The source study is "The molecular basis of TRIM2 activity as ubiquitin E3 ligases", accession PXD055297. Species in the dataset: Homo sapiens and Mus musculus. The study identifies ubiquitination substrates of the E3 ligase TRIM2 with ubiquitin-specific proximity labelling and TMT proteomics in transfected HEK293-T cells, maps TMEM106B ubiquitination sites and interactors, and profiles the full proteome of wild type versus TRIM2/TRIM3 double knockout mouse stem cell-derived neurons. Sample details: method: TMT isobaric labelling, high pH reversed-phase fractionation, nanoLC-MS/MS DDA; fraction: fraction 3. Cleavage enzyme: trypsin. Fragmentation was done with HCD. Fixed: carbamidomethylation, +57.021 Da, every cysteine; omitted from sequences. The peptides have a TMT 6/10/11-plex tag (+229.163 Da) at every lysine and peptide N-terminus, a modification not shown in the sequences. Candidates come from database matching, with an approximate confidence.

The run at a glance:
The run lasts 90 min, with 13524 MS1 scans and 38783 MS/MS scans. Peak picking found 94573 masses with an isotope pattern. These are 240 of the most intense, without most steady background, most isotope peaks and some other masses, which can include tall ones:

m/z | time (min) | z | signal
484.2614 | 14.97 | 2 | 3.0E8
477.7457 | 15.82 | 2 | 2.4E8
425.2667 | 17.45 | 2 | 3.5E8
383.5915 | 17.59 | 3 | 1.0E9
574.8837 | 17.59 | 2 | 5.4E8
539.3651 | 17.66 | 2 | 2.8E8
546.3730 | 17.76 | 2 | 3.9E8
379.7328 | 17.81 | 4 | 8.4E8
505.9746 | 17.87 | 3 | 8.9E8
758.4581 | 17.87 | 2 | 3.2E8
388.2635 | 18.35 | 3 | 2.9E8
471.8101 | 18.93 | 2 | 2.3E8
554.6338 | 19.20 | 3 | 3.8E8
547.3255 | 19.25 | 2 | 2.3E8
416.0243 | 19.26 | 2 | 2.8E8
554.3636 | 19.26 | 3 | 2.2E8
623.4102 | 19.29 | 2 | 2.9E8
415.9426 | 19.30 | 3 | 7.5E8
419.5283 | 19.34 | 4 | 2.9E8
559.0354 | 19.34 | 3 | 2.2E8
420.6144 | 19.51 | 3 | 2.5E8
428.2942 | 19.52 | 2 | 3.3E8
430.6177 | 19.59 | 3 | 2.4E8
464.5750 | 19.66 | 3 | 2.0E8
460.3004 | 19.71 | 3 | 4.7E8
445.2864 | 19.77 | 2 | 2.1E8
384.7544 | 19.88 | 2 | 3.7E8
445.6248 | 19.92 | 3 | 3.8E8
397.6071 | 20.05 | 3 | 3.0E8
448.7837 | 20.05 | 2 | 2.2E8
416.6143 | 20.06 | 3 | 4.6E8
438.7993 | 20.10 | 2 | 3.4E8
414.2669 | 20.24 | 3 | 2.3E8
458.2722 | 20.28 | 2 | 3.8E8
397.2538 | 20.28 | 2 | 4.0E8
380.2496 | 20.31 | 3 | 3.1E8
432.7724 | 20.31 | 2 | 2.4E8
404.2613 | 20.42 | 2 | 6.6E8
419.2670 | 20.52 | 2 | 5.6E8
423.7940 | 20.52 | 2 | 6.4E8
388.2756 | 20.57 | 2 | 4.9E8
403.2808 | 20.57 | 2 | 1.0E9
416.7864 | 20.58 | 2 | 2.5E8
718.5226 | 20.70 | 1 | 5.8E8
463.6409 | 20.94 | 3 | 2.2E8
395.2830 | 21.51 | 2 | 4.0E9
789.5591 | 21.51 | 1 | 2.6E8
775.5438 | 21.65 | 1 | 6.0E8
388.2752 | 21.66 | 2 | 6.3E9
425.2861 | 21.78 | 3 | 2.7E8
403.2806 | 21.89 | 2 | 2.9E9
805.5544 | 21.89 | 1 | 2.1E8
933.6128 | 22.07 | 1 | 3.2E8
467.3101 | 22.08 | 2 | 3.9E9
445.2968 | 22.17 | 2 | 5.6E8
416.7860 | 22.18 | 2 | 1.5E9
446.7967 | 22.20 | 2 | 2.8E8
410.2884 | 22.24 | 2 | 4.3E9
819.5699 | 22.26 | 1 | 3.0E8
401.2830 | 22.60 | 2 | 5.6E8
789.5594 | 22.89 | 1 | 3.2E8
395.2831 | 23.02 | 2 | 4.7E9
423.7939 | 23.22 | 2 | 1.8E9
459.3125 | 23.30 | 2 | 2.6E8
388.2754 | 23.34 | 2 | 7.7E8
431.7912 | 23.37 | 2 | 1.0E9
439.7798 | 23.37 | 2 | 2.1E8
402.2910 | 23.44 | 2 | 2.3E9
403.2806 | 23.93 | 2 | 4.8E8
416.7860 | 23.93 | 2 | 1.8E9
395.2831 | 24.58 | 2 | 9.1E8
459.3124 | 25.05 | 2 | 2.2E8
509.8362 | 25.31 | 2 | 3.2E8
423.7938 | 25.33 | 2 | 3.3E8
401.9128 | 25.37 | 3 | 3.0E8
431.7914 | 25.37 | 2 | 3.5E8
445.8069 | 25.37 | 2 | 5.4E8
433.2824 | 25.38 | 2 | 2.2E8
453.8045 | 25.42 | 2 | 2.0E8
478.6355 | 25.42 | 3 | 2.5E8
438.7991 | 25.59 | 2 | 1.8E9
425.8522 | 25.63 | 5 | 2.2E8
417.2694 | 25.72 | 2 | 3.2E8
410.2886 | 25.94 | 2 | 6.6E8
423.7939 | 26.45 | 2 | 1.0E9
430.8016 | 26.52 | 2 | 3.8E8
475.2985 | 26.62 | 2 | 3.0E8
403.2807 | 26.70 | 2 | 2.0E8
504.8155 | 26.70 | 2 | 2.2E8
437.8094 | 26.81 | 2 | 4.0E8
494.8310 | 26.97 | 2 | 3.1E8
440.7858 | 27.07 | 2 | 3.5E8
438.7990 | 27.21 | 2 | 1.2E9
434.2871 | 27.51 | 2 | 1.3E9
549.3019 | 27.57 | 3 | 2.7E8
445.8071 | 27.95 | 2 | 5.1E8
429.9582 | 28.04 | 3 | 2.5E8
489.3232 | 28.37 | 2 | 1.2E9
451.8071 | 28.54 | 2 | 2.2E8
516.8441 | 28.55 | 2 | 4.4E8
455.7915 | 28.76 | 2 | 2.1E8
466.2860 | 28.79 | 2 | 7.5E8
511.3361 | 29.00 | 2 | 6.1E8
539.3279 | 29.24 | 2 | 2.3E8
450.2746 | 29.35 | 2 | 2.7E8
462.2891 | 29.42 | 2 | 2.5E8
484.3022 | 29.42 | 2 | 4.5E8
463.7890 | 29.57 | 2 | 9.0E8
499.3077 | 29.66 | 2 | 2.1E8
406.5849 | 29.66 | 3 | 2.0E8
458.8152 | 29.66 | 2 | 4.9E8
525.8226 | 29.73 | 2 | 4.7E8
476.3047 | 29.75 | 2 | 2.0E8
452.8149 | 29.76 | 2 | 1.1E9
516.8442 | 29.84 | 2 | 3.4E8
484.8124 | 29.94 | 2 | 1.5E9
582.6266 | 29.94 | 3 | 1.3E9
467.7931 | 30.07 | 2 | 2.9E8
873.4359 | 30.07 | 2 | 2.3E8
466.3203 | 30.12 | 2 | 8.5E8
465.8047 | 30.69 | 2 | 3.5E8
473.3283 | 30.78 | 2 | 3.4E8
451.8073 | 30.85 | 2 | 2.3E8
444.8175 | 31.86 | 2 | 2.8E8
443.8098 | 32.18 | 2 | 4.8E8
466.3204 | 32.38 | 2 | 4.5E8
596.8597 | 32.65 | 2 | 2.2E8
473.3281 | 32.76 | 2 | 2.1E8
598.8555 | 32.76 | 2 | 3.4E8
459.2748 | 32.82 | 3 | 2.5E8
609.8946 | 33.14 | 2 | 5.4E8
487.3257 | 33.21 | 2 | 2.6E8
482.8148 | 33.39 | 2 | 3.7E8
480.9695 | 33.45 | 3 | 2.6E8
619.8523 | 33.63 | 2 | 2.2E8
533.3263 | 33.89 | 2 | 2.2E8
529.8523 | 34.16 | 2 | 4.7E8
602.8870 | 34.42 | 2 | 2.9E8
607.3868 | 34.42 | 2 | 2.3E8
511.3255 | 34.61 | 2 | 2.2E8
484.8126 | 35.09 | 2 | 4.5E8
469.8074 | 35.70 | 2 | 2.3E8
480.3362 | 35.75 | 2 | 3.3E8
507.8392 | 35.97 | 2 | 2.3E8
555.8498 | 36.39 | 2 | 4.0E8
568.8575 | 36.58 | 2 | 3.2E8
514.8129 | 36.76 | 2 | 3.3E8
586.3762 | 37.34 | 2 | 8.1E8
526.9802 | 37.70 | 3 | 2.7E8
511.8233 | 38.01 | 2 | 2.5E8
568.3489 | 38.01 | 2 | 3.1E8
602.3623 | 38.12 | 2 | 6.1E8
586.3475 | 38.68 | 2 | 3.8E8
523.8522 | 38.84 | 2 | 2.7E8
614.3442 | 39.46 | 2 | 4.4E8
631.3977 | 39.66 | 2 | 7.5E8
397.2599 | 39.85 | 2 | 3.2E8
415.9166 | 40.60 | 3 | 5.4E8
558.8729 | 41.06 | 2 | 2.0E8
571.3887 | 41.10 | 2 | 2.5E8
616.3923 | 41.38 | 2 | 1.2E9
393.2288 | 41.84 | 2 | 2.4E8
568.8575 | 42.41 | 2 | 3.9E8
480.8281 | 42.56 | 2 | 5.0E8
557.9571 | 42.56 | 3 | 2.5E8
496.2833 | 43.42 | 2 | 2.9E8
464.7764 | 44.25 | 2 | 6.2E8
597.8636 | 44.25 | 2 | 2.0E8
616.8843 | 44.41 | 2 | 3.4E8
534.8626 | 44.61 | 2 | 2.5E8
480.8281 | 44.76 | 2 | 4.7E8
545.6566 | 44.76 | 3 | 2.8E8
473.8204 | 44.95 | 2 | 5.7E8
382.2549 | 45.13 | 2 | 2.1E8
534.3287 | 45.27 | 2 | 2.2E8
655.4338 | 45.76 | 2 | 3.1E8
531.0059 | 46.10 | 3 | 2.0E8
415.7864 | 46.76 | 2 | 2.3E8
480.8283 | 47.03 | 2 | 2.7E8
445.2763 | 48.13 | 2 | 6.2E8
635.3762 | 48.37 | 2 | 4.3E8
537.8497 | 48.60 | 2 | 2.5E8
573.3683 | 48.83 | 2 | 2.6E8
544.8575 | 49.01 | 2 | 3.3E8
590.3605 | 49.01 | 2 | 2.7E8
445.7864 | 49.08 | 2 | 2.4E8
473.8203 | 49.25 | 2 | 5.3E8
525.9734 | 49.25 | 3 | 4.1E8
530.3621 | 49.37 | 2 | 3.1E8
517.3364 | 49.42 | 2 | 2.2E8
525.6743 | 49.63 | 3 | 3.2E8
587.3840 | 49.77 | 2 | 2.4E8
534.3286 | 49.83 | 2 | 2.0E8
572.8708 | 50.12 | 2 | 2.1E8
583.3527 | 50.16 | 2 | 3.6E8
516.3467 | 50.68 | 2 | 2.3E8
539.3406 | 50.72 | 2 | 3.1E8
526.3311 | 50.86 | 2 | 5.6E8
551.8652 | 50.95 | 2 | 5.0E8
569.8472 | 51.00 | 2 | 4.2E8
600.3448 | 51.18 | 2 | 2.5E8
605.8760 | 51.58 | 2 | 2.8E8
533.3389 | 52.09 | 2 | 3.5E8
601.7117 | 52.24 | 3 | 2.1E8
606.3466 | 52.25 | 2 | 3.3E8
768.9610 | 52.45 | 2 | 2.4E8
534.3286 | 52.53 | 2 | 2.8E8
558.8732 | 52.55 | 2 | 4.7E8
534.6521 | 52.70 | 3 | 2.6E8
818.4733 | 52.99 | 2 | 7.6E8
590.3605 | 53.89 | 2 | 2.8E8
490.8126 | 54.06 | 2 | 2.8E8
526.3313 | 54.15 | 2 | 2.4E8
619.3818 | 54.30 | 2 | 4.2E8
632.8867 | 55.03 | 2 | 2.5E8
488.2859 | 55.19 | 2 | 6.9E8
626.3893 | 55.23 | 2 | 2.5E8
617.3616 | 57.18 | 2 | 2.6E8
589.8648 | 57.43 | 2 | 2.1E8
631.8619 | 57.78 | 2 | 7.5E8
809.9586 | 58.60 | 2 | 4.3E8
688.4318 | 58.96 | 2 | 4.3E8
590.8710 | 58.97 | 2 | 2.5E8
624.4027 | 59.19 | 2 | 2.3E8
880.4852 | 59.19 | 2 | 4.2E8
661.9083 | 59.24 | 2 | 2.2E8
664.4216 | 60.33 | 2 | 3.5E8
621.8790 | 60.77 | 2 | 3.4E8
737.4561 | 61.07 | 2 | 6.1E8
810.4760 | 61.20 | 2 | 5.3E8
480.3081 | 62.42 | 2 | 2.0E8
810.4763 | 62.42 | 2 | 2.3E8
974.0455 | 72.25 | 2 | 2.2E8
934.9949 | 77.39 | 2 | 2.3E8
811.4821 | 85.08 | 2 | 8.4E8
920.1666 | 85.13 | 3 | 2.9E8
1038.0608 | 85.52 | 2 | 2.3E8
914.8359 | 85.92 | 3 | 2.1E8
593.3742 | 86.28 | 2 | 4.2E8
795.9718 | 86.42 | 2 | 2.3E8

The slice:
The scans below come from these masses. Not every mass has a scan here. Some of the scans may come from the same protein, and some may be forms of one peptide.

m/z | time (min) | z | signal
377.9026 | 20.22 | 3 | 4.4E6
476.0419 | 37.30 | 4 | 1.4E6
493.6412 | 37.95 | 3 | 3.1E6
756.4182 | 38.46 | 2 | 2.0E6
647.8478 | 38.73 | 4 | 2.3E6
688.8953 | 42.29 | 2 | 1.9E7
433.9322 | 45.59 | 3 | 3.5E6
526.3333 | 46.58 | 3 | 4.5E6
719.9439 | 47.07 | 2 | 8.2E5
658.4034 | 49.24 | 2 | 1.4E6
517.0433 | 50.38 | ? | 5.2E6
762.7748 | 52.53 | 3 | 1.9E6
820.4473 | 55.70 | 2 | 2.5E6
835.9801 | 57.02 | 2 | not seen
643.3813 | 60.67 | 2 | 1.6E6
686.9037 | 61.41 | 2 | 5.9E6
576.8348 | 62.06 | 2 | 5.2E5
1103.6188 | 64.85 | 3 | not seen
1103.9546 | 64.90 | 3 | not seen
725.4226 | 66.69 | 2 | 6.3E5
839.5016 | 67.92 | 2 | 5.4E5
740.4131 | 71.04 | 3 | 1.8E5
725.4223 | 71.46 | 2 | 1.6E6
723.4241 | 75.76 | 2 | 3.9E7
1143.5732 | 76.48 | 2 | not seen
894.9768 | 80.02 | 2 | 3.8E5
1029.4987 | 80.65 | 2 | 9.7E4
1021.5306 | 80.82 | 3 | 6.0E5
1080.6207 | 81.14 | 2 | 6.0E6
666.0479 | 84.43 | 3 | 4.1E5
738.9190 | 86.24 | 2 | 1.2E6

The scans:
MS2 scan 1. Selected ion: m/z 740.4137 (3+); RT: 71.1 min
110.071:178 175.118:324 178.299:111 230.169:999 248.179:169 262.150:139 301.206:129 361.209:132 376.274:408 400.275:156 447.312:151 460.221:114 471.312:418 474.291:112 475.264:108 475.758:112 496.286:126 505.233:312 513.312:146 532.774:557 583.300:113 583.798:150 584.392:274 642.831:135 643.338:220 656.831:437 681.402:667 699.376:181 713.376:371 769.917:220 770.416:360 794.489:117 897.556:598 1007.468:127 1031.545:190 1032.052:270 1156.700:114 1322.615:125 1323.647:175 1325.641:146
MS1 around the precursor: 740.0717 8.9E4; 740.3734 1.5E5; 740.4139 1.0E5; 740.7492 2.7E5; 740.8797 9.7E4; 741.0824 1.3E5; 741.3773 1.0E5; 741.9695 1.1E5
Ranked matches: {"SCKDDTFLLPAPLQR": 0.99}
Fragment ions: 175.118 y1, 230.169 tag ion, 475.264 b4 2+, 496.286 y4-NH3, 513.312 y4, 532.774 b5 2+, 583.300 b6 2+, 583.798 b6 2+ isotope, 656.831 b7 2+, 681.402 y6, 713.376 b8 2+, 769.917 b9 2+, 770.416 b9 2+ isotope, 794.489 y7

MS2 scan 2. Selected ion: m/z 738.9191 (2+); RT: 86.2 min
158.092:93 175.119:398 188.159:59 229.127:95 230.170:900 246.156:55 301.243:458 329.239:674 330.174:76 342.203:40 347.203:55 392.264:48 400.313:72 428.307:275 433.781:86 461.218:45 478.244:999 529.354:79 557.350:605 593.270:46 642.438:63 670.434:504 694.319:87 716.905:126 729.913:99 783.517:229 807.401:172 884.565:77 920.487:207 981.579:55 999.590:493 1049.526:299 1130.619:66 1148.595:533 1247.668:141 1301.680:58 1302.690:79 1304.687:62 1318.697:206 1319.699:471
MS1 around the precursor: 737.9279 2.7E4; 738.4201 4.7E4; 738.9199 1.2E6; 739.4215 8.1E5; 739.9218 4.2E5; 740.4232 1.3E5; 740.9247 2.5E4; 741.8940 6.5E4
Ranked matches: {"VVEILTDMTAR": 0.99}
Fragment ions: 158.092 y1-NH3, 175.119 y1, 229.127 y2-NH3, 230.170 tag ion, 246.156 y2, 301.243 a1, 329.239 b1, 330.174 y3-NH3, 342.203 internal VEI, 347.203 y3, 400.313 a2, 428.307 b2, 461.218 y4-NH3, 478.244 y4, 529.354 a3, 557.350 b3, 593.270 y5, 642.438 a4, 670.434 b4, 694.319 y6, 729.913 prec-H2O 2+, 783.517 b5, 807.401 y7, 884.565 b6, 920.487 y8, 981.579 b7-H2O, 999.590 b7, 1049.526 y9, 1148.595 y10

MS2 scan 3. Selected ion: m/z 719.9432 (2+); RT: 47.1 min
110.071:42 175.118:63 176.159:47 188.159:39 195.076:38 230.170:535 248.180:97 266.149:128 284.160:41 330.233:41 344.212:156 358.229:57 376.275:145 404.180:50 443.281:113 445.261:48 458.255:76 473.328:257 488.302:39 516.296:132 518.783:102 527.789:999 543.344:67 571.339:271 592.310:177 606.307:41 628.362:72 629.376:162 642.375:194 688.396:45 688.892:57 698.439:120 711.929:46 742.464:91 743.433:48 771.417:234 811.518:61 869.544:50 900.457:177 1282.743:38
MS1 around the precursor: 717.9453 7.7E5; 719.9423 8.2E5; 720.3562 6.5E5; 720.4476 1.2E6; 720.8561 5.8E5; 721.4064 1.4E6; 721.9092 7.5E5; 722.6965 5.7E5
Ranked matches: {"NNLGPPLQK": 0.99}
Fragment ions: 230.170 tag ion, 344.212 b1, 376.275 y1, 458.255 b2, 543.344 a3, 571.339 b3, 628.362 b4, 811.518 y5

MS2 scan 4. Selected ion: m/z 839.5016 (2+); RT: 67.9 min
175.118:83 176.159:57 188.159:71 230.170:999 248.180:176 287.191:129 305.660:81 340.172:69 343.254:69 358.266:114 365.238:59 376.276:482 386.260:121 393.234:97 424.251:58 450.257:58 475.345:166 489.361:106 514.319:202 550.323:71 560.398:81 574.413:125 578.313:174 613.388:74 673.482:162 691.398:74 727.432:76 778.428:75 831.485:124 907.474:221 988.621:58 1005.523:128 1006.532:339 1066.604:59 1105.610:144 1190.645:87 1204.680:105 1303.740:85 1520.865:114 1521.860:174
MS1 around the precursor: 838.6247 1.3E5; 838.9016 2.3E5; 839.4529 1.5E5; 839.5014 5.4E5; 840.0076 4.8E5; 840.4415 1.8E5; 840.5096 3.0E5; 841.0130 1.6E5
Ranked matches: {"GVQVNYDLALK": 0.99}
Fragment ions: 230.170 tag ion, 287.191 b1, 358.266 a2, 376.276 y1, 386.260 b2, 489.361 y2, 514.319 b3, 560.398 y3, 613.388 b4, 673.482 y4, 727.432 b5, 1005.523 b7
Another precursor seems to contribute: YGQISEVVVVK (2+, m/z 840.01): 450.257 b2, 475.345 y2, 574.413 y3, 578.313 b3, 691.398 b4, 778.428 b5, 907.474 b6, 988.621 y7, 1105.610 b8, 1204.680 b9, 1303.740 b10

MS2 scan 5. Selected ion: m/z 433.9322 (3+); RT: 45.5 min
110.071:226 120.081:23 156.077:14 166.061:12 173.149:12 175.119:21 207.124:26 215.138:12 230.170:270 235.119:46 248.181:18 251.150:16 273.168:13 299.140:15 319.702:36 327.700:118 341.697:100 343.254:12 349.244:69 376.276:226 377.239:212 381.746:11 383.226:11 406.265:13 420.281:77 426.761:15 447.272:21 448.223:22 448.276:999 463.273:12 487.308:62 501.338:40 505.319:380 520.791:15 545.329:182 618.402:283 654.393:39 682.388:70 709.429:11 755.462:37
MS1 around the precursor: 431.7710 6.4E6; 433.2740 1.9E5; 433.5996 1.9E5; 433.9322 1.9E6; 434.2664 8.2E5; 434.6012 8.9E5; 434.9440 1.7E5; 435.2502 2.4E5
Ranked matches: {"FAPHLEK": 0.99}
Fragment ions: 110.071 Imm-H, 120.081 Imm-F, 207.124 internal PH-CO, 230.170 tag ion, 235.119 internal PH, 251.150 internal HL, 341.697 b4 2+, 349.244 a1, 376.276 y1, 377.239 b1, 420.281 a2, 426.761 y5 2+, 448.276 b2, 487.308 y2-H2O, 505.319 y2, 545.329 b3, 618.402 y3, 654.393 a4, 682.388 b4, 755.462 y4

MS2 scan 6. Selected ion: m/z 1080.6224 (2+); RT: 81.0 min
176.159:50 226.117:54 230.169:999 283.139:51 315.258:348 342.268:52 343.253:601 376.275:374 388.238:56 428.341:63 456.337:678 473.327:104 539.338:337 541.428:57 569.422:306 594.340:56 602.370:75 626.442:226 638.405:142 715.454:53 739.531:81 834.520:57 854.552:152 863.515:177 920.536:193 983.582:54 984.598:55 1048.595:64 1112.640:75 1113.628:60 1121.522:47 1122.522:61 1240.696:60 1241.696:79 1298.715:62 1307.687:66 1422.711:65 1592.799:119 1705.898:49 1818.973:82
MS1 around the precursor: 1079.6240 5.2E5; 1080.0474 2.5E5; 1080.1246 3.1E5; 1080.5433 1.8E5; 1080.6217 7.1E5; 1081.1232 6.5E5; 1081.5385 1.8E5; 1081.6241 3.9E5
Ranked matches: {"ILIGIDEEQGPQVYK": 0.99}
Fragment ions: 226.117 internal PQ, 230.169 tag ion, 283.139 internal QGP, 315.258 a1, 343.253 b1, 376.275 y1, 428.341 a2, 456.337 b2, 539.338 y2, 541.428 a3, 569.422 b3, 626.442 b4, 638.405 y3, 739.531 b5, 854.552 b6, 863.515 y5, 920.536 y6, 1048.595 y7, 1112.640 b8, 1240.696 b9, 1241.696 b9 isotope

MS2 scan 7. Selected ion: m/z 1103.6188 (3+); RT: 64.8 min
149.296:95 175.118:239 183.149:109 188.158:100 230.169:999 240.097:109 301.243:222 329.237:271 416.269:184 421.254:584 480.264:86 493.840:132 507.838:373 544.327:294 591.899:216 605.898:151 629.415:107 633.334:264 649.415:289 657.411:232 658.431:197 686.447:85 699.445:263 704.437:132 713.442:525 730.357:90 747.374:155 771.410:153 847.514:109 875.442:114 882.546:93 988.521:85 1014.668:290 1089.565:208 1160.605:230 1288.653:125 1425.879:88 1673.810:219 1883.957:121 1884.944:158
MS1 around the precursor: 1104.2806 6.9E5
Ranked matches: {"VSQIKPVSQPIGAEQQATLQNPDFVR": 0.99}
Fragment ions: 175.118 y1, 230.169 tag ion, 301.243 a1, 329.237 b1, 416.269 b2, 421.254 y3, 507.838 b5 2+, 544.327 b3, 605.898 b7 2+, 629.415 a4, 633.334 y5, 649.415 b8 2+, 657.411 b4, 704.437 b9-H2O 2+, 713.442 b9 2+, 747.374 y6, 875.442 y7, 882.546 b13 2+, 988.521 y8, 1014.668 b5, 1089.565 y9, 1160.605 y10, 1288.653 y11, 1425.879 b9, 1673.810 y15, 1883.957 y17

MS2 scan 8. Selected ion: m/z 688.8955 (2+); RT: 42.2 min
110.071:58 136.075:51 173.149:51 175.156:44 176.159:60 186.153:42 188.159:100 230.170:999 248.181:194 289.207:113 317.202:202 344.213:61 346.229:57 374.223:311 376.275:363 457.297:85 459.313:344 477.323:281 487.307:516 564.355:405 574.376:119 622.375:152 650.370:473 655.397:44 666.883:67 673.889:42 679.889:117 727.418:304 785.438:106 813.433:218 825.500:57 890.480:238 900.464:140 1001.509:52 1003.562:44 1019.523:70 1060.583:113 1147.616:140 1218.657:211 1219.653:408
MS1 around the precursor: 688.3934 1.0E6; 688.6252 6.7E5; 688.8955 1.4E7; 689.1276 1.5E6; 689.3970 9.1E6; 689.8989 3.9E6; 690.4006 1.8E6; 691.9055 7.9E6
Ranked matches: {"SGLYYSTK": 0.99}
Fragment ions: 136.075 Imm-Y, 230.170 tag ion, 289.207 a1, 317.202 b1, 346.229 a2, 374.223 b2, 376.275 y1, 459.313 a3, 477.323 y2, 487.307 b3, 564.355 y3, 622.375 a4, 650.370 b4, 679.889 prec-H2O 2+, 727.418 y4, 785.438 a5, 813.433 b5, 890.480 y5, 900.464 b6, 1001.509 b7, 1003.562 y6, 1060.583 y7

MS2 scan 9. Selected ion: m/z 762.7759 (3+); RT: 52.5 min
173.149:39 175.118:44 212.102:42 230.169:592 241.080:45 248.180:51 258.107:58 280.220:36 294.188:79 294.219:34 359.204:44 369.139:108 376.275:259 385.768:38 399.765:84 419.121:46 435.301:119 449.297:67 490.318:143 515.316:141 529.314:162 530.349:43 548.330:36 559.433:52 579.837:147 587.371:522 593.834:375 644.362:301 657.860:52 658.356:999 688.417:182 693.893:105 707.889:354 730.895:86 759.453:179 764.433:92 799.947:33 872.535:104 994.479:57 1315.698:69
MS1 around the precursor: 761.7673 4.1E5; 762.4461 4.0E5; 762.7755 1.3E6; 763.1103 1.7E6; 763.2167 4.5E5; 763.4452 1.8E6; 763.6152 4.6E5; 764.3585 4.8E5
Ranked matches: {"KPNVCEEVLATPNK": 0.99}
Fragment ions: 212.102 internal PN, 230.169 tag ion, 294.188 y3 2+, 294.219 b1 2+, 376.275 y1, 399.765 b3 2+, 419.121 internal CEE, 449.297 b4 2+, 490.318 y2, 529.314 b5 2+, 559.433 a1, 587.371 y3, 593.834 b6 2+, 658.356 b7 2+, 688.417 y4, 707.889 b8 2+, 759.453 y5, 764.433 b9 2+, 799.947 b10 2+, 872.535 y6, 1315.698 b7

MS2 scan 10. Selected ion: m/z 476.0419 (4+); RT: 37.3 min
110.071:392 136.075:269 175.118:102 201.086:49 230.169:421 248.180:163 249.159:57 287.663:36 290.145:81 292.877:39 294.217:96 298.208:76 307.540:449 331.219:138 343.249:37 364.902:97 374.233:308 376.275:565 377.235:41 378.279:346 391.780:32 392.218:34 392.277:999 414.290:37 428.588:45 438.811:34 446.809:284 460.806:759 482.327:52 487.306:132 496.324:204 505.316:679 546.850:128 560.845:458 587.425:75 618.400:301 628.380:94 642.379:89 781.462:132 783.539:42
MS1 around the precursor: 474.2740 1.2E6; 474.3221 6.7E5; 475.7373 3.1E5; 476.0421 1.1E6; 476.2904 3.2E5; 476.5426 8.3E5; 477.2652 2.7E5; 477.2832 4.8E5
Ranked matches: {"KPVHAEYLEK": 0.99}
Fragment ions: 110.071 Imm-H, 136.075 Imm-Y, 201.086 internal AE, 230.169 tag ion, 294.217 b1 2+, 307.540 b4 3+, 331.219 b5 3+, 374.233 b6 3+, 376.275 y1, 392.277 b3 2+, 428.588 b7 3+, 460.806 b4 2+, 487.306 y2-H2O, 496.324 b5 2+, 505.316 y2, 560.845 b6 2+, 587.425 b1, 618.400 y3, 642.379 b7 2+, 781.462 y4

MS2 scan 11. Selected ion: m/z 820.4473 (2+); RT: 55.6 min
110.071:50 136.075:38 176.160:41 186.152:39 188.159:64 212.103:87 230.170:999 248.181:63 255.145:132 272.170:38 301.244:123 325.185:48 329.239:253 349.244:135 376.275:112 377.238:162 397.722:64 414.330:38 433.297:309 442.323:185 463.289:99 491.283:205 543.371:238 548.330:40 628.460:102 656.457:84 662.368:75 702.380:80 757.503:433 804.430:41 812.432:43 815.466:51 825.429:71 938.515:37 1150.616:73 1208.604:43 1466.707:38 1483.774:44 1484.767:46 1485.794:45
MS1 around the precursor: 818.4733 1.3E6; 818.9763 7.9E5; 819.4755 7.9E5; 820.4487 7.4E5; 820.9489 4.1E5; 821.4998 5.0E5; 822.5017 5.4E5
Ranked matches: {"FNPNLYNDGK": 0.99}
Fragment ions: 136.075 Imm-Y, 230.170 tag ion, 325.185 internal PNL, 349.244 a1, 376.275 y1, 377.238 b1, 433.297 y2, 463.289 a2, 491.283 b2, 548.330 y3, 662.368 y4, 702.380 b4, 815.466 b5, 825.429 y5, 938.515 y6

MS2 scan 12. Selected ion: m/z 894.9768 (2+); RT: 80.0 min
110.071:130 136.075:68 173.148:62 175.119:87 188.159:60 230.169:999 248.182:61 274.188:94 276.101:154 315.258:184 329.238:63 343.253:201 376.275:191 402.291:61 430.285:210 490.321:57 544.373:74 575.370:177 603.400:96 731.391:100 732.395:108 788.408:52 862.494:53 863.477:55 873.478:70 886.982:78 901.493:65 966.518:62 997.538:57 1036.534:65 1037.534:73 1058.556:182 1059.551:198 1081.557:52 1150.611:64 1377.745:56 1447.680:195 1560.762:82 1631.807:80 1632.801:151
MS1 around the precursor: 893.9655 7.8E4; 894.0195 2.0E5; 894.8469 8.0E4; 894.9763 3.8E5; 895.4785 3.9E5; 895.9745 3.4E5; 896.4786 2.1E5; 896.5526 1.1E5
Ranked matches: {"ISWDGILNAEQTGR": 0.90}
Fragment ions: 175.119 y1, 230.169 tag ion, 315.258 a1, 343.253 b1, 402.291 a2, 430.285 b2, 731.391 b4, 788.408 b5, 901.493 b6, 1058.556 y10, 1059.551 y10 isotope

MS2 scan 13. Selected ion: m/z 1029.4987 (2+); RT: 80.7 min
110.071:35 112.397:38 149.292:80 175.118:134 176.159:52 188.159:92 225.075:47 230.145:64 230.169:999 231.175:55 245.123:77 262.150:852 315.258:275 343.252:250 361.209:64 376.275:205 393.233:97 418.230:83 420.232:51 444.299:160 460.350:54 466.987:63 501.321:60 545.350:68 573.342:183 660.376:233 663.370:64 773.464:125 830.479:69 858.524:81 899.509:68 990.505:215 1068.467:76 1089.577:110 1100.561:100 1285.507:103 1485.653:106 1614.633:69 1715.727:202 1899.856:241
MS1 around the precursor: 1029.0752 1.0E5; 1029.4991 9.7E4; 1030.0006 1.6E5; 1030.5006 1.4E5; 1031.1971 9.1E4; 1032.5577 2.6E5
Ranked matches: {"ITESIGCVMTGMTADSR": 0.99}
Fragment ions: 175.118 y1, 230.169 tag ion, 231.175 tag ion isotope, 245.123 y2-NH3, 262.150 y2, 315.258 a1, 343.252 b1, 444.299 b2, 545.350 a3, 573.342 b3, 660.376 b4, 773.464 b5, 830.479 b6, 990.505 b7, 1068.467 y10, 1089.577 b8, 1485.653 y14, 1715.727 y16

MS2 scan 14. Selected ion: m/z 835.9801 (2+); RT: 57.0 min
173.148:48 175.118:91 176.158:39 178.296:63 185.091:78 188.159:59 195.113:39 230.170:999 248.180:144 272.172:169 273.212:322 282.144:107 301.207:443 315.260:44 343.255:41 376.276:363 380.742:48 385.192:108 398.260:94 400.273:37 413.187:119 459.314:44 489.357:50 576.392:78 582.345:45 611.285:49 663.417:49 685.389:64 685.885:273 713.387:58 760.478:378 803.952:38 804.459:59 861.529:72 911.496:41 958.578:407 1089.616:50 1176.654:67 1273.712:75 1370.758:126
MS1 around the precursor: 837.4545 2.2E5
Ranked matches: {"APPSMPTPSSLK": 0.99}
Fragment ions: 185.091 internal PS, 195.113 internal PP, 230.170 tag ion, 273.212 a1, 282.144 internal PPS, 301.207 b1, 376.276 y1, 398.260 b2, 413.187 internal PPSM, 489.357 y2, 576.392 y3, 582.345 b4, 611.285 internal PPSMPT, 663.417 y4, 685.389 a5, 685.885 y11 2+, 713.387 b5, 760.478 y5, 861.529 y6, 911.496 b7, 958.578 y7, 1089.616 y8, 1176.654 y9, 1273.712 y10, 1370.758 y11

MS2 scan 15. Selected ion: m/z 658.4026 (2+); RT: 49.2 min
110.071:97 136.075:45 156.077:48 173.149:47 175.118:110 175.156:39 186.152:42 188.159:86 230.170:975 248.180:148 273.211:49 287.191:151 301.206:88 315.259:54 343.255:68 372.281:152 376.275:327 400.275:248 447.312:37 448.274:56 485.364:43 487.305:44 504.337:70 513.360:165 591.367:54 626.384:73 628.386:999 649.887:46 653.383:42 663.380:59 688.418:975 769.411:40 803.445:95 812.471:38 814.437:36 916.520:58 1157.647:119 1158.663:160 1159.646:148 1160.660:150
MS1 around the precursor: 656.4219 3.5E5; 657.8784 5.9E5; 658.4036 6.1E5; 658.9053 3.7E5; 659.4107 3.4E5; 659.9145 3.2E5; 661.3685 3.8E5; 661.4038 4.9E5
Ranked matches: {"GLLDPSQK": 0.99}
Fragment ions: 230.170 tag ion, 287.191 b1, 372.281 a2, 376.275 y1, 400.275 b2, 485.364 a3, 487.305 y2-NH3, 504.337 y2, 513.360 b3, 591.367 y3, 628.386 b4, 649.887 prec-NH3 2+, 688.418 y4, 803.445 y5, 812.471 b6

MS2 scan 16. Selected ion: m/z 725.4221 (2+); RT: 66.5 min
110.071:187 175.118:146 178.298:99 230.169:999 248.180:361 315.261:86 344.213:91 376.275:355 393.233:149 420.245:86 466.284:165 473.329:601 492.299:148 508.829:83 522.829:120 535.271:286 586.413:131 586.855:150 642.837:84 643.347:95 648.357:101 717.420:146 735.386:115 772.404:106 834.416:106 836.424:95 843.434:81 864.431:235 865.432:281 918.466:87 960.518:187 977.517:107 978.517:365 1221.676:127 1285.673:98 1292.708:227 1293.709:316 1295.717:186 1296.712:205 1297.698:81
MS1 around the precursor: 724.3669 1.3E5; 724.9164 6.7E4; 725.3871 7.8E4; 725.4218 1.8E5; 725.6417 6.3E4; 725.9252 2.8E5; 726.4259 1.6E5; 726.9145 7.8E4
Ranked matches: {"W(+3.99)DLSELPK": 0.90}
Fragment ions: 230.169 tag ion, 376.275 y1, 393.233 y5-NH3 2+, 420.245 b1, 473.329 y2, 535.271 b2, 586.413 y3, 648.357 b3, 735.386 b4, 864.431 b5, 977.517 b6

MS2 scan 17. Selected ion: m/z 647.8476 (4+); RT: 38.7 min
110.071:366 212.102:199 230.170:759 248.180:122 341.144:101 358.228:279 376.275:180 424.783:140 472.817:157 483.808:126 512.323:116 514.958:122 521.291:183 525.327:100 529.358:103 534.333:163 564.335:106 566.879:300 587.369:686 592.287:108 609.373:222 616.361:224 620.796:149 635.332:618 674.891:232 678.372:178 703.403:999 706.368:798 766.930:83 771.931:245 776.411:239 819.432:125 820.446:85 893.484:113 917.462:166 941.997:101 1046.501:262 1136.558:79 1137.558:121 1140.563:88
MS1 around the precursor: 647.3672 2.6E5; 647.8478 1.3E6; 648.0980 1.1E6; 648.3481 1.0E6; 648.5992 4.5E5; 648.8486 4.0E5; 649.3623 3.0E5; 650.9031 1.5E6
Ranked matches: {"QYNAPNEHGMCIKPNK": 0.99}
Fragment ions: 110.071 Imm-H, 212.102 internal PN, 230.170 tag ion, 341.144 internal PNE, 358.228 b1, 376.275 y1, 472.817 y4 2+, 514.958 y9 3+, 521.291 b2, 529.358 y5 2+, 587.369 y3, 592.287 b8 2+, 609.373 y6 2+, 620.796 b9 2+, 635.332 b3, 674.891 y7 2+, 678.372 a4, 703.403 y8 2+, 706.368 b4, 771.931 y9 2+, 893.484 y11 2+, 917.462 b6, 941.997 y12 2+, 1046.501 b7

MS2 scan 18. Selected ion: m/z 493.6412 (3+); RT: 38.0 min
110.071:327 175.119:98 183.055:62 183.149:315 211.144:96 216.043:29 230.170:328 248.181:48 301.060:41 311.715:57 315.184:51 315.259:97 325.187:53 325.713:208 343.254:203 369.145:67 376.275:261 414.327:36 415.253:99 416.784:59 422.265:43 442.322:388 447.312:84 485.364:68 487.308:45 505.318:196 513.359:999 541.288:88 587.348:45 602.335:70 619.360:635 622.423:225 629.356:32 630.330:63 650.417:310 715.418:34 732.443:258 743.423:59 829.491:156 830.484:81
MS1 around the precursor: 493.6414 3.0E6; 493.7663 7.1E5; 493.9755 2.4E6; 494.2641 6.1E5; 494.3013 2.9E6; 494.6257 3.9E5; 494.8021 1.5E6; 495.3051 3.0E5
Ranked matches: {"IVAHPLNEK": 0.99}
Fragment ions: 110.071 Imm-H, 183.149 internal PL-CO, 211.144 internal PL, 230.170 tag ion, 315.259 a1, 325.187 internal PLN, 325.713 b4 2+, 343.254 b1, 376.275 y1, 414.327 a2, 415.253 y5 2+, 442.322 b2, 485.364 a3, 487.308 y2-H2O, 505.318 y2, 513.359 b3, 602.335 y3-NH3, 619.360 y3, 622.423 a4, 650.417 b4, 715.418 y4-NH3, 732.443 y4, 829.491 y5

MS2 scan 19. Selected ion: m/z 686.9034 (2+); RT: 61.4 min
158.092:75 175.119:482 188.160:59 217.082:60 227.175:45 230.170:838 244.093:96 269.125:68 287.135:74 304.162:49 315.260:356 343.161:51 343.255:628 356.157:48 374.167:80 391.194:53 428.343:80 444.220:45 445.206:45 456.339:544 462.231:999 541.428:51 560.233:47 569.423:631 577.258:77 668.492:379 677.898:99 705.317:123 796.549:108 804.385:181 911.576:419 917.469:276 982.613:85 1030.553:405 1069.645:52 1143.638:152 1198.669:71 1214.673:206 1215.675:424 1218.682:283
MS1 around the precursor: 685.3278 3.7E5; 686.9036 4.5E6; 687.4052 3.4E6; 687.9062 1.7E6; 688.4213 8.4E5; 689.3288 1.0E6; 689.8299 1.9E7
Ranked matches: {"LLIVQDASER": 0.50, "LLLVQDASER": 0.50}
Mass alone cannot separate the I and L versions.
Fragment ions, taking the likeliest candidate: 158.092 y1-NH3, 175.119 y1, 217.082 internal SE, 227.175 internal LI, 230.170 tag ion, 244.093 internal QD, 287.135 y2-NH3, 304.162 y2, 315.260 a1, 343.161 internal VQD, 343.255 b1, 374.167 y3-NH3, 391.194 y3, 428.343 a2, 444.220 y4-H2O, 445.206 y4-NH3, 456.339 b2, 462.231 y4, 541.428 a3, 560.233 y5-NH3, 569.423 b3, 577.258 y5, 668.492 b4, 677.898 prec-H2O 2+, 705.317 y6, 796.549 b5, 804.385 y7, 911.576 b6, 917.469 y8, 982.613 b7, 1030.553 y9, 1069.645 b8

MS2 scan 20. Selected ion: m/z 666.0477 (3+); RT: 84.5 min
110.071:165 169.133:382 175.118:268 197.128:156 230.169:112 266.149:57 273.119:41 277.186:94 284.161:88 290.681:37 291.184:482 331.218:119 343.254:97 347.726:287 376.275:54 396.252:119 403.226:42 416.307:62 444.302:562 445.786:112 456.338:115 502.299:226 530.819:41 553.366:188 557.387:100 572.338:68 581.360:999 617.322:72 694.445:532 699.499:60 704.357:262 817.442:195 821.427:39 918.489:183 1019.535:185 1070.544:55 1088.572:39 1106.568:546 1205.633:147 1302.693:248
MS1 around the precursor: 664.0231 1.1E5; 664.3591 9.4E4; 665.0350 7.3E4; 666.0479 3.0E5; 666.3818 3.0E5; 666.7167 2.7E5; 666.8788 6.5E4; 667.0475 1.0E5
Ranked matches: {"TLHLPVSTTLSDVLDR": 0.99}
Fragment ions: 110.071 Imm-H, 169.133 internal PV-CO, 175.118 y1, 197.128 internal PV, 230.169 tag ion, 266.149 internal PVS-H2O, 273.119 y2-NH3, 284.161 internal PVS, 291.184 b3 2+, 331.218 b1, 347.726 b4 2+, 396.252 b5 2+, 403.226 y3, 416.307 a2, 444.302 b2, 445.786 b6 2+, 502.299 y4, 530.819 b8-H2O 2+, 553.366 a3, 581.360 b3, 617.322 y5, 694.445 b4, 704.357 y6, 817.442 y7, 918.489 y8, 1019.535 y9, 1106.568 y10, 1205.633 y11, 1302.693 y12

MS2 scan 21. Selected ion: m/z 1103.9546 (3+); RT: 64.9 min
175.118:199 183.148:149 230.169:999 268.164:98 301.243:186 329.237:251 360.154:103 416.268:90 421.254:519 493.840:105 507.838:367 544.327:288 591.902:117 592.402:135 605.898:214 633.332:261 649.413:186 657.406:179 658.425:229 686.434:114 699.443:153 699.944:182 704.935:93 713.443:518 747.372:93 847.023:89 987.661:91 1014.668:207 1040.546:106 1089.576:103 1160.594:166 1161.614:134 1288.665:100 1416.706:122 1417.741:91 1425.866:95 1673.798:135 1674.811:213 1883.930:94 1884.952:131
Ranked matches: {"VSQIKPVSQPIGAEQQATLQNPDFVR picked at isotope +1": 0.99}
Fragment ions: 175.118 y1, 230.169 tag ion, 268.164 internal PIG, 301.243 a1, 329.237 b1, 360.154 internal PDF, 416.268 b2, 421.254 y3, 507.838 b5 2+, 544.327 b3, 605.898 b7 2+, 633.332 y5, 649.413 b8 2+, 657.406 b4, 686.434 internal SQIK, 704.935 b9-NH3 2+, 713.443 b9 2+, 747.372 y6, 847.023 b12 2+, 1014.668 b5, 1089.576 y9, 1160.594 y10, 1288.665 y11, 1416.706 y12, 1425.866 b9, 1673.798 y15, 1674.811 y15 isotope, 1883.930 y17

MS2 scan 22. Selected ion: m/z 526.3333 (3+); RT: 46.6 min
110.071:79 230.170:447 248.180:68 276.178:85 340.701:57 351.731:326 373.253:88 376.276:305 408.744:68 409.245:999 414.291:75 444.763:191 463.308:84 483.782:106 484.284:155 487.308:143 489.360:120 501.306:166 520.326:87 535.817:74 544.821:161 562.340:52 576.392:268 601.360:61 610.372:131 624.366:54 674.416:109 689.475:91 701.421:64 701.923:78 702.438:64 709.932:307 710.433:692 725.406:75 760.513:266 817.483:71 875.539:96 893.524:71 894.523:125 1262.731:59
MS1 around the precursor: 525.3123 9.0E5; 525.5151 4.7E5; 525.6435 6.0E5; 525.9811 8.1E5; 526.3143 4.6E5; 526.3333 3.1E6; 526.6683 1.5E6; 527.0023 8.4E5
Ranked matches: {"KDDALSLK": 0.99}
Fragment ions: 230.170 tag ion, 351.731 b2 2+, 376.276 y1, 409.245 b3 2+, 444.763 b4 2+, 489.360 y2, 501.306 b5 2+, 520.326 prec-H2O 3+, 535.817 b6-H2O 2+, 544.821 b6 2+, 576.392 y3, 601.360 b7 2+, 689.475 y4, 760.513 y5, 817.483 b3, 875.539 y6

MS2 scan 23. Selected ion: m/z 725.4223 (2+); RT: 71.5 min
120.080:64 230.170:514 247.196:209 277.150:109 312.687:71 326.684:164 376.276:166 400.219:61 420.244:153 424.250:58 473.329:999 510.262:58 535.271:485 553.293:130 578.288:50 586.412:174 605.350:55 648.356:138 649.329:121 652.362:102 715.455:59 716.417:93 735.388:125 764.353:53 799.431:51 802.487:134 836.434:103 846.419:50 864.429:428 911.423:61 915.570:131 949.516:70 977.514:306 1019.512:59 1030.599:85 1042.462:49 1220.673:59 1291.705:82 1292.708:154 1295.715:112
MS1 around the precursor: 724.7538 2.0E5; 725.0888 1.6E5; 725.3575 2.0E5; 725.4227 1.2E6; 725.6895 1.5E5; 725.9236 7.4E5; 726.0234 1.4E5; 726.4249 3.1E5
The same precursor as scan 16, but 5 min later. The peaks in common include scan 16's b2, b3, b4, b5, b6, y1, y2 and y3.
Ranked matches: {"W(+3.99)DLSELPK": 0.90}
Fragment ions: 230.170 tag ion, 376.276 y1, 420.244 b1, 473.329 y2, 535.271 b2, 586.412 y3, 648.356 b3, 715.455 y4, 716.417 prec-H2O 2+, 735.388 b4, 802.487 y5, 836.434 a5, 846.419 b5-H2O, 864.429 b5, 915.570 y6, 949.516 a6, 977.514 b6, 1030.599 y7

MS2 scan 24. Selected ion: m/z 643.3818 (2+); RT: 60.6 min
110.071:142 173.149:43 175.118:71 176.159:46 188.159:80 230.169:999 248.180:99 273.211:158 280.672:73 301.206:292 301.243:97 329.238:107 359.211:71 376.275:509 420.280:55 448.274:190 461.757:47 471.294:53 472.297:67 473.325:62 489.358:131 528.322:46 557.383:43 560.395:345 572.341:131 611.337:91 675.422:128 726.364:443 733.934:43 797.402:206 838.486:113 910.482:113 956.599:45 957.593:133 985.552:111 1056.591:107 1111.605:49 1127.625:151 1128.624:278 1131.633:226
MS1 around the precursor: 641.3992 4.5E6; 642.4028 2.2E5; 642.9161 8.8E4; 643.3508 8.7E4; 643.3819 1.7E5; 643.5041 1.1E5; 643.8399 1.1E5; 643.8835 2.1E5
Ranked matches: {"AFYDAIK": 0.99}
Fragment ions: 230.169 tag ion, 273.211 a1, 301.206 b1, 376.275 y1, 420.280 a2, 448.274 b2, 489.358 y2, 560.395 y3, 611.337 b3, 675.422 y4, 726.364 b4, 797.402 b5, 838.486 y5, 910.482 b6, 985.552 y6

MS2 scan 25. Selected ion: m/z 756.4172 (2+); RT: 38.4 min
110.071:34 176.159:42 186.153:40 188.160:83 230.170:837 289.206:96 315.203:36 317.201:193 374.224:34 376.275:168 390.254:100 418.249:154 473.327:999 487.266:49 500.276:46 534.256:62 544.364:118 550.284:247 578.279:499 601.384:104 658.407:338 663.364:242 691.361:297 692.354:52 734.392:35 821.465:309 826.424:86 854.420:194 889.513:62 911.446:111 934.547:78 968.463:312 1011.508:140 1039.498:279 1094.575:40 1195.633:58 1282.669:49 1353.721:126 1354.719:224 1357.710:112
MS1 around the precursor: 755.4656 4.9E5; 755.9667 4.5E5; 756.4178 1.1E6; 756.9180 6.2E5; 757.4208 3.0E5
Ranked matches: {"STCIYGGAPK": 0.99}
Fragment ions: 230.170 tag ion, 289.206 a1, 317.201 b1, 376.275 y1, 390.254 a2, 418.249 b2, 473.327 y2, 544.364 y3, 550.284 a3, 578.279 b3, 601.384 y4, 658.407 y5, 663.364 a4, 691.361 b4, 821.465 y6, 826.424 a5, 854.420 b5, 911.446 b6, 934.547 y7, 968.463 b7, 1011.508 a8, 1039.498 b8, 1094.575 y8, 1195.633 y9

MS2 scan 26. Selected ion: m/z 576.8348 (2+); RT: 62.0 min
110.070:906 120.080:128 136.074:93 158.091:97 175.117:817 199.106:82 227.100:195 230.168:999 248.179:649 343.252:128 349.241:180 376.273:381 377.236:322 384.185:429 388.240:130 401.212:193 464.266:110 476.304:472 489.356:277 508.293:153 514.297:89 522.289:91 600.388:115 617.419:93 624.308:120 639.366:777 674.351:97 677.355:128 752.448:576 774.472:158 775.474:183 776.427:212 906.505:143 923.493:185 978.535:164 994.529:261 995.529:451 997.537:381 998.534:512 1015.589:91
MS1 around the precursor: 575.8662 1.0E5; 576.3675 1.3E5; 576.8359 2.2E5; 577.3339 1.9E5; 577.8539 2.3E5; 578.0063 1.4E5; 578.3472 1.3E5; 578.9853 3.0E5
Ranked matches: {"FVYLPER": 0.99}
Fragment ions: 120.080 Imm-F, 136.074 Imm-Y, 158.091 y1-NH3, 175.117 y1, 199.106 internal PE-CO, 227.100 internal PE, 230.168 tag ion, 349.241 a1, 377.236 b1, 384.185 y3-NH3, 401.212 y3, 476.304 b2, 514.297 y4, 639.366 b3, 677.355 y5, 752.448 b4, 776.427 y6, 978.535 b6

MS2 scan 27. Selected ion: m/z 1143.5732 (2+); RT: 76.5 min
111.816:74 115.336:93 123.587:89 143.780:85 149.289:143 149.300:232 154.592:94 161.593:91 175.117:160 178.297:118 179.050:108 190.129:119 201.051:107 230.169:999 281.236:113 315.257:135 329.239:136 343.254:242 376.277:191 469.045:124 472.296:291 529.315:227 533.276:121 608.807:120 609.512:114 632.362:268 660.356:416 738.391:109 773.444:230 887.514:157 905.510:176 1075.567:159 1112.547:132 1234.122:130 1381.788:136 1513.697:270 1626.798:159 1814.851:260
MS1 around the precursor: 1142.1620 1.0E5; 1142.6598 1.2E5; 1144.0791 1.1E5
Ranked matches: {"LEGMLSQSVSSQYNMAGVR": 0.90}
Fragment ions: 175.117 y1, 230.169 tag ion, 315.257 a1, 343.254 b1, 472.296 b2, 529.315 b3, 533.276 y5, 632.362 a4, 660.356 b4, 773.444 b5, 1075.567 b8, 1513.697 y14, 1626.798 y15, 1814.851 y17

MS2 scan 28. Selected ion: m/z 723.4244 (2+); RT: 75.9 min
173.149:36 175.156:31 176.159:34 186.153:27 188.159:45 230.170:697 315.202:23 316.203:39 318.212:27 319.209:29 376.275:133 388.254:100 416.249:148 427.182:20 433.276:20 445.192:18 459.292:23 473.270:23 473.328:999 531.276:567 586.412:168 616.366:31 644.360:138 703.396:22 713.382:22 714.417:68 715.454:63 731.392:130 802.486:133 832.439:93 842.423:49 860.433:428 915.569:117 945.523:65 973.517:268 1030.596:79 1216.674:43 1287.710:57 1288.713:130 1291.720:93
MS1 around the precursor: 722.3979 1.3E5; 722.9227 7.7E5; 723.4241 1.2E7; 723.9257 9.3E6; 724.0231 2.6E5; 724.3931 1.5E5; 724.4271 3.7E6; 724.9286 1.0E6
Compared with scan 16, this peptide measures about 4.00 Da lighter. Recurring here: scan 16's y1, y2 and y3. Shifted by that mass: that scan's b1 to 416.249, b2 to 531.276, b3 to 644.360, b4 to 731.392, b5 to 860.433.
Ranked matches: {"WDLSELPK": 0.99}
Fragment ions: 230.170 tag ion, 376.275 y1, 388.254 a1, 416.249 b1, 445.192 internal DLSE, 473.328 y2, 531.276 b2, 586.412 y3, 616.366 a3, 644.360 b3, 703.396 a4, 713.382 b4-H2O, 714.417 prec-H2O 2+, 715.454 y4, 731.392 b4, 802.486 y5, 832.439 a5, 842.423 b5-H2O, 860.433 b5, 915.569 y6, 945.523 a6, 973.517 b6, 1030.596 y7

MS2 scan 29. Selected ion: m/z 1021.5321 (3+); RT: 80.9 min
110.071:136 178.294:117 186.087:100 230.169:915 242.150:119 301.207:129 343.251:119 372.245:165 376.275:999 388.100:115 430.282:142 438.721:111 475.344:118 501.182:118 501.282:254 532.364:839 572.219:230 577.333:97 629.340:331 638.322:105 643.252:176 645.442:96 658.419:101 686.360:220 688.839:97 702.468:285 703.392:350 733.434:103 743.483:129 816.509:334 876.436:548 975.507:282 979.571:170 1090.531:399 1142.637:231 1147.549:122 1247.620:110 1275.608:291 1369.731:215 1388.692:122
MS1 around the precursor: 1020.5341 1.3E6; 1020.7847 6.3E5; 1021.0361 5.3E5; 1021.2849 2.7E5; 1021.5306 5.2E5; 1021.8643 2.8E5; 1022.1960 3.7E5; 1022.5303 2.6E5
Ranked matches: {"AAEQGW(+3.99)VDGQLQLGSM(+15.99)YYNGIGVK": 0.90}
Fragment ions: 186.087 internal QG, 230.169 tag ion, 242.150 internal QL, 301.207 b1, 372.245 b2, 376.275 y1, 475.344 y2, 501.282 b3, 532.364 y3, 629.340 b4, 645.442 y4, 686.360 b5, 702.468 y5, 816.509 y6, 876.436 b6, 975.507 b7, 979.571 y7, 1090.531 b8, 1142.637 y8, 1147.549 b9, 1247.620 a10, 1275.608 b10, 1369.731 y11-CH4SO, 1388.692 b11

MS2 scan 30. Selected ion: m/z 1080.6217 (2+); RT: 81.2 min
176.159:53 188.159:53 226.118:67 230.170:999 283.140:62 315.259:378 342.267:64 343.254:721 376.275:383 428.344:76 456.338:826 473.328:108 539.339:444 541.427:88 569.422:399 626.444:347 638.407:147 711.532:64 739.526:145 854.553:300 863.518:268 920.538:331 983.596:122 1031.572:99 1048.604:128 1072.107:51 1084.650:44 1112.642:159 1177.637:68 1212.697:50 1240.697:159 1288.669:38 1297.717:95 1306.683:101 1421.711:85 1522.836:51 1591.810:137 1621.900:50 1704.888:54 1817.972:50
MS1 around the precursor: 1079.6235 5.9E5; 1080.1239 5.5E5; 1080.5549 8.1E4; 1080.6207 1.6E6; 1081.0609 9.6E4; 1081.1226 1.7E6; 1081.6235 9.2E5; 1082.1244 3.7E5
Same precursor as scan 6 and at about the same time. The peaks in common include scan 6's b8, b9, y1, y2, y3, y5, y6 and y7.
Ranked matches: {"ILIGIDEEQGPQVYK": 0.99}
Fragment ions: 226.118 internal PQ, 230.170 tag ion, 283.140 internal QGP, 315.259 a1, 343.254 b1, 376.275 y1, 428.344 a2, 456.338 b2, 539.339 y2, 541.427 a3, 569.422 b3, 626.444 b4, 638.407 y3, 711.532 a5, 739.526 b5, 854.553 b6, 863.518 y5, 920.538 y6, 983.596 b7, 1031.572 y7-NH3, 1048.604 y7, 1072.107 prec-NH3 2+, 1084.650 a8, 1112.642 b8, 1177.637 y8, 1212.697 a9, 1240.697 b9, 1288.669 y9-H2O, 1297.717 b10, 1306.683 y9, 1421.711 y10, 1522.836 b12, 1591.810 y12, 1621.900 b13, 1704.888 y13, 1817.972 y14

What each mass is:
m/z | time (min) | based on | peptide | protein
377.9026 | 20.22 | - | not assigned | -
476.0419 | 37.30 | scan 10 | KPVHAEYLEK | Nudt10 (or a close relative)
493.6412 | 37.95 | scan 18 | IVAHPLNEK | Dmxl1
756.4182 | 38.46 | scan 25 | STCIYGGAPK | Ddx17 (or a close relative)
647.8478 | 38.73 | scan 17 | QYNAPNEHGMCIKPNK | Grb10
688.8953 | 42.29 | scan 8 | SGLYYSTK | Grb10 (or a close relative)
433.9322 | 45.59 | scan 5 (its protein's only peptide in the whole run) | FAPHLEK | Atxn7l3 (rests on one peptide)
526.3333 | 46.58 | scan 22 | KDDALSLK | Nom1
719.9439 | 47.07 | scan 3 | NNLGPPLQK | Gpatch8
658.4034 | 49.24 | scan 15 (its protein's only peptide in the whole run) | GLLDPSQK | Pigv (rests on one peptide)
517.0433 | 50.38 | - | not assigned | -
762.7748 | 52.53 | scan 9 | KPNVCEEVLATPNK | Gpatch8
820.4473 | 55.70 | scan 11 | FNPNLYNDGK | Birc6
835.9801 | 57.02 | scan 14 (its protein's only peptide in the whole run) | APPSMPTPSSLK | Sugp1 (rests on one peptide)
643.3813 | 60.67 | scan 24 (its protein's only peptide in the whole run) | AFYDAIK | Gabbr2 (rests on one peptide)
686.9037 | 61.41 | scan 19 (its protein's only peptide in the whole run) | LLIVQDASER (I or L uncertain) | Stard3nl (rests on one peptide)
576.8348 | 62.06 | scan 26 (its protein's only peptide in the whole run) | FVYLPER | Tril (rests on one peptide)
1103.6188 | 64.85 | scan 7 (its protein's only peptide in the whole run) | VSQIKPVSQPIGAEQQATLQNPDFVR | Wnk3 (rests on one peptide)
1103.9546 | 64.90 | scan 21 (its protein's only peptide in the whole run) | VSQIKPVSQPIGAEQQATLQNPDFVR picked at isotope +1 | Wnk3 (rests on one peptide)
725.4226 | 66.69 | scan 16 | W(+3.99)DLSELPK | Ddx17
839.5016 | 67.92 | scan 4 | GVQVNYDLALK | Sel1l
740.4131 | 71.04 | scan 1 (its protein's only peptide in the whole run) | SCKDDTFLLPAPLQR | Taf4 (rests on one peptide)
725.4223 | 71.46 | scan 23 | W(+3.99)DLSELPK | Ddx17
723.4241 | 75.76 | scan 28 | WDLSELPK | Ddx17
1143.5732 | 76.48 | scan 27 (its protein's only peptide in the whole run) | LEGMLSQSVSSQYNMAGVR | Clns1a (rests on one peptide)
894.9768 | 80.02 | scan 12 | ISWDGILNAEQTGR | Nom1
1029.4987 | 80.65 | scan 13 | ITESIGCVMTGMTADSR | Psma6
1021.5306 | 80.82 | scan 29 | AAEQGW(+3.99)VDGQLQLGSM(+15.99)YYNGIGVK | Sel1l
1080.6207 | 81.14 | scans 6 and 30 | ILIGIDEEQGPQVYK | Psma6
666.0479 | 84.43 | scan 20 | TLHLPVSTTLSDVLDR | Birc6
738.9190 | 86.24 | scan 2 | VVEILTDMTAR | Grb10

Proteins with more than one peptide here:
- Scans 2, 8 and 17: 3 peptides of Growth factor receptor-bound protein 10 (Grb10, Q60760). These scans cover residues 209-219, 345-352 and 381-396 of its 621 residues. 1 of the peptides could also come from a close relative.
- Scans 3 and 9: 2 peptides of G patch domain-containing protein 8 (Gpatch8, A2A6A1). These scans cover residues 289-297 and 1109-1122 of its 1505 residues.
- Scans 4 and 29: 2 peptides of Protein sel-1 homolog 1 (Sel1l, Q9Z2G6). These scans cover residues 458-468 and 473-496 of its 790 residues.
- Scans 6, 13 and 30: 2 peptides of Proteasome subunit alpha type-6 (Psma6, Q9QUM9). These scans cover residues 72-88 and 139-153 of its 246 residues.
- Scans 11 and 20: 2 peptides of Dual E2 ubiquitin-conjugating enzyme/E3 ubiquitin-protein ligase BIRC6 (Birc6, O88738). These scans cover residues 3880-3895 and 4680-4689 of its 4882 residues.
- Scans 12 and 22: 2 peptides of Nucleolar MIF4G domain-containing protein 1 (Nom1, Q3UFM5). These scans cover residues 509-516 and 589-602 of its 854 residues.
- Scans 16, 23, 25 and 28: 2 peptides of Probable ATP-dependent RNA helicase DDX17 (Ddx17, Q501J6). These scans cover residues 43-50 and 196-205 of its 650 residues. 1 of the peptides could also come from a close relative.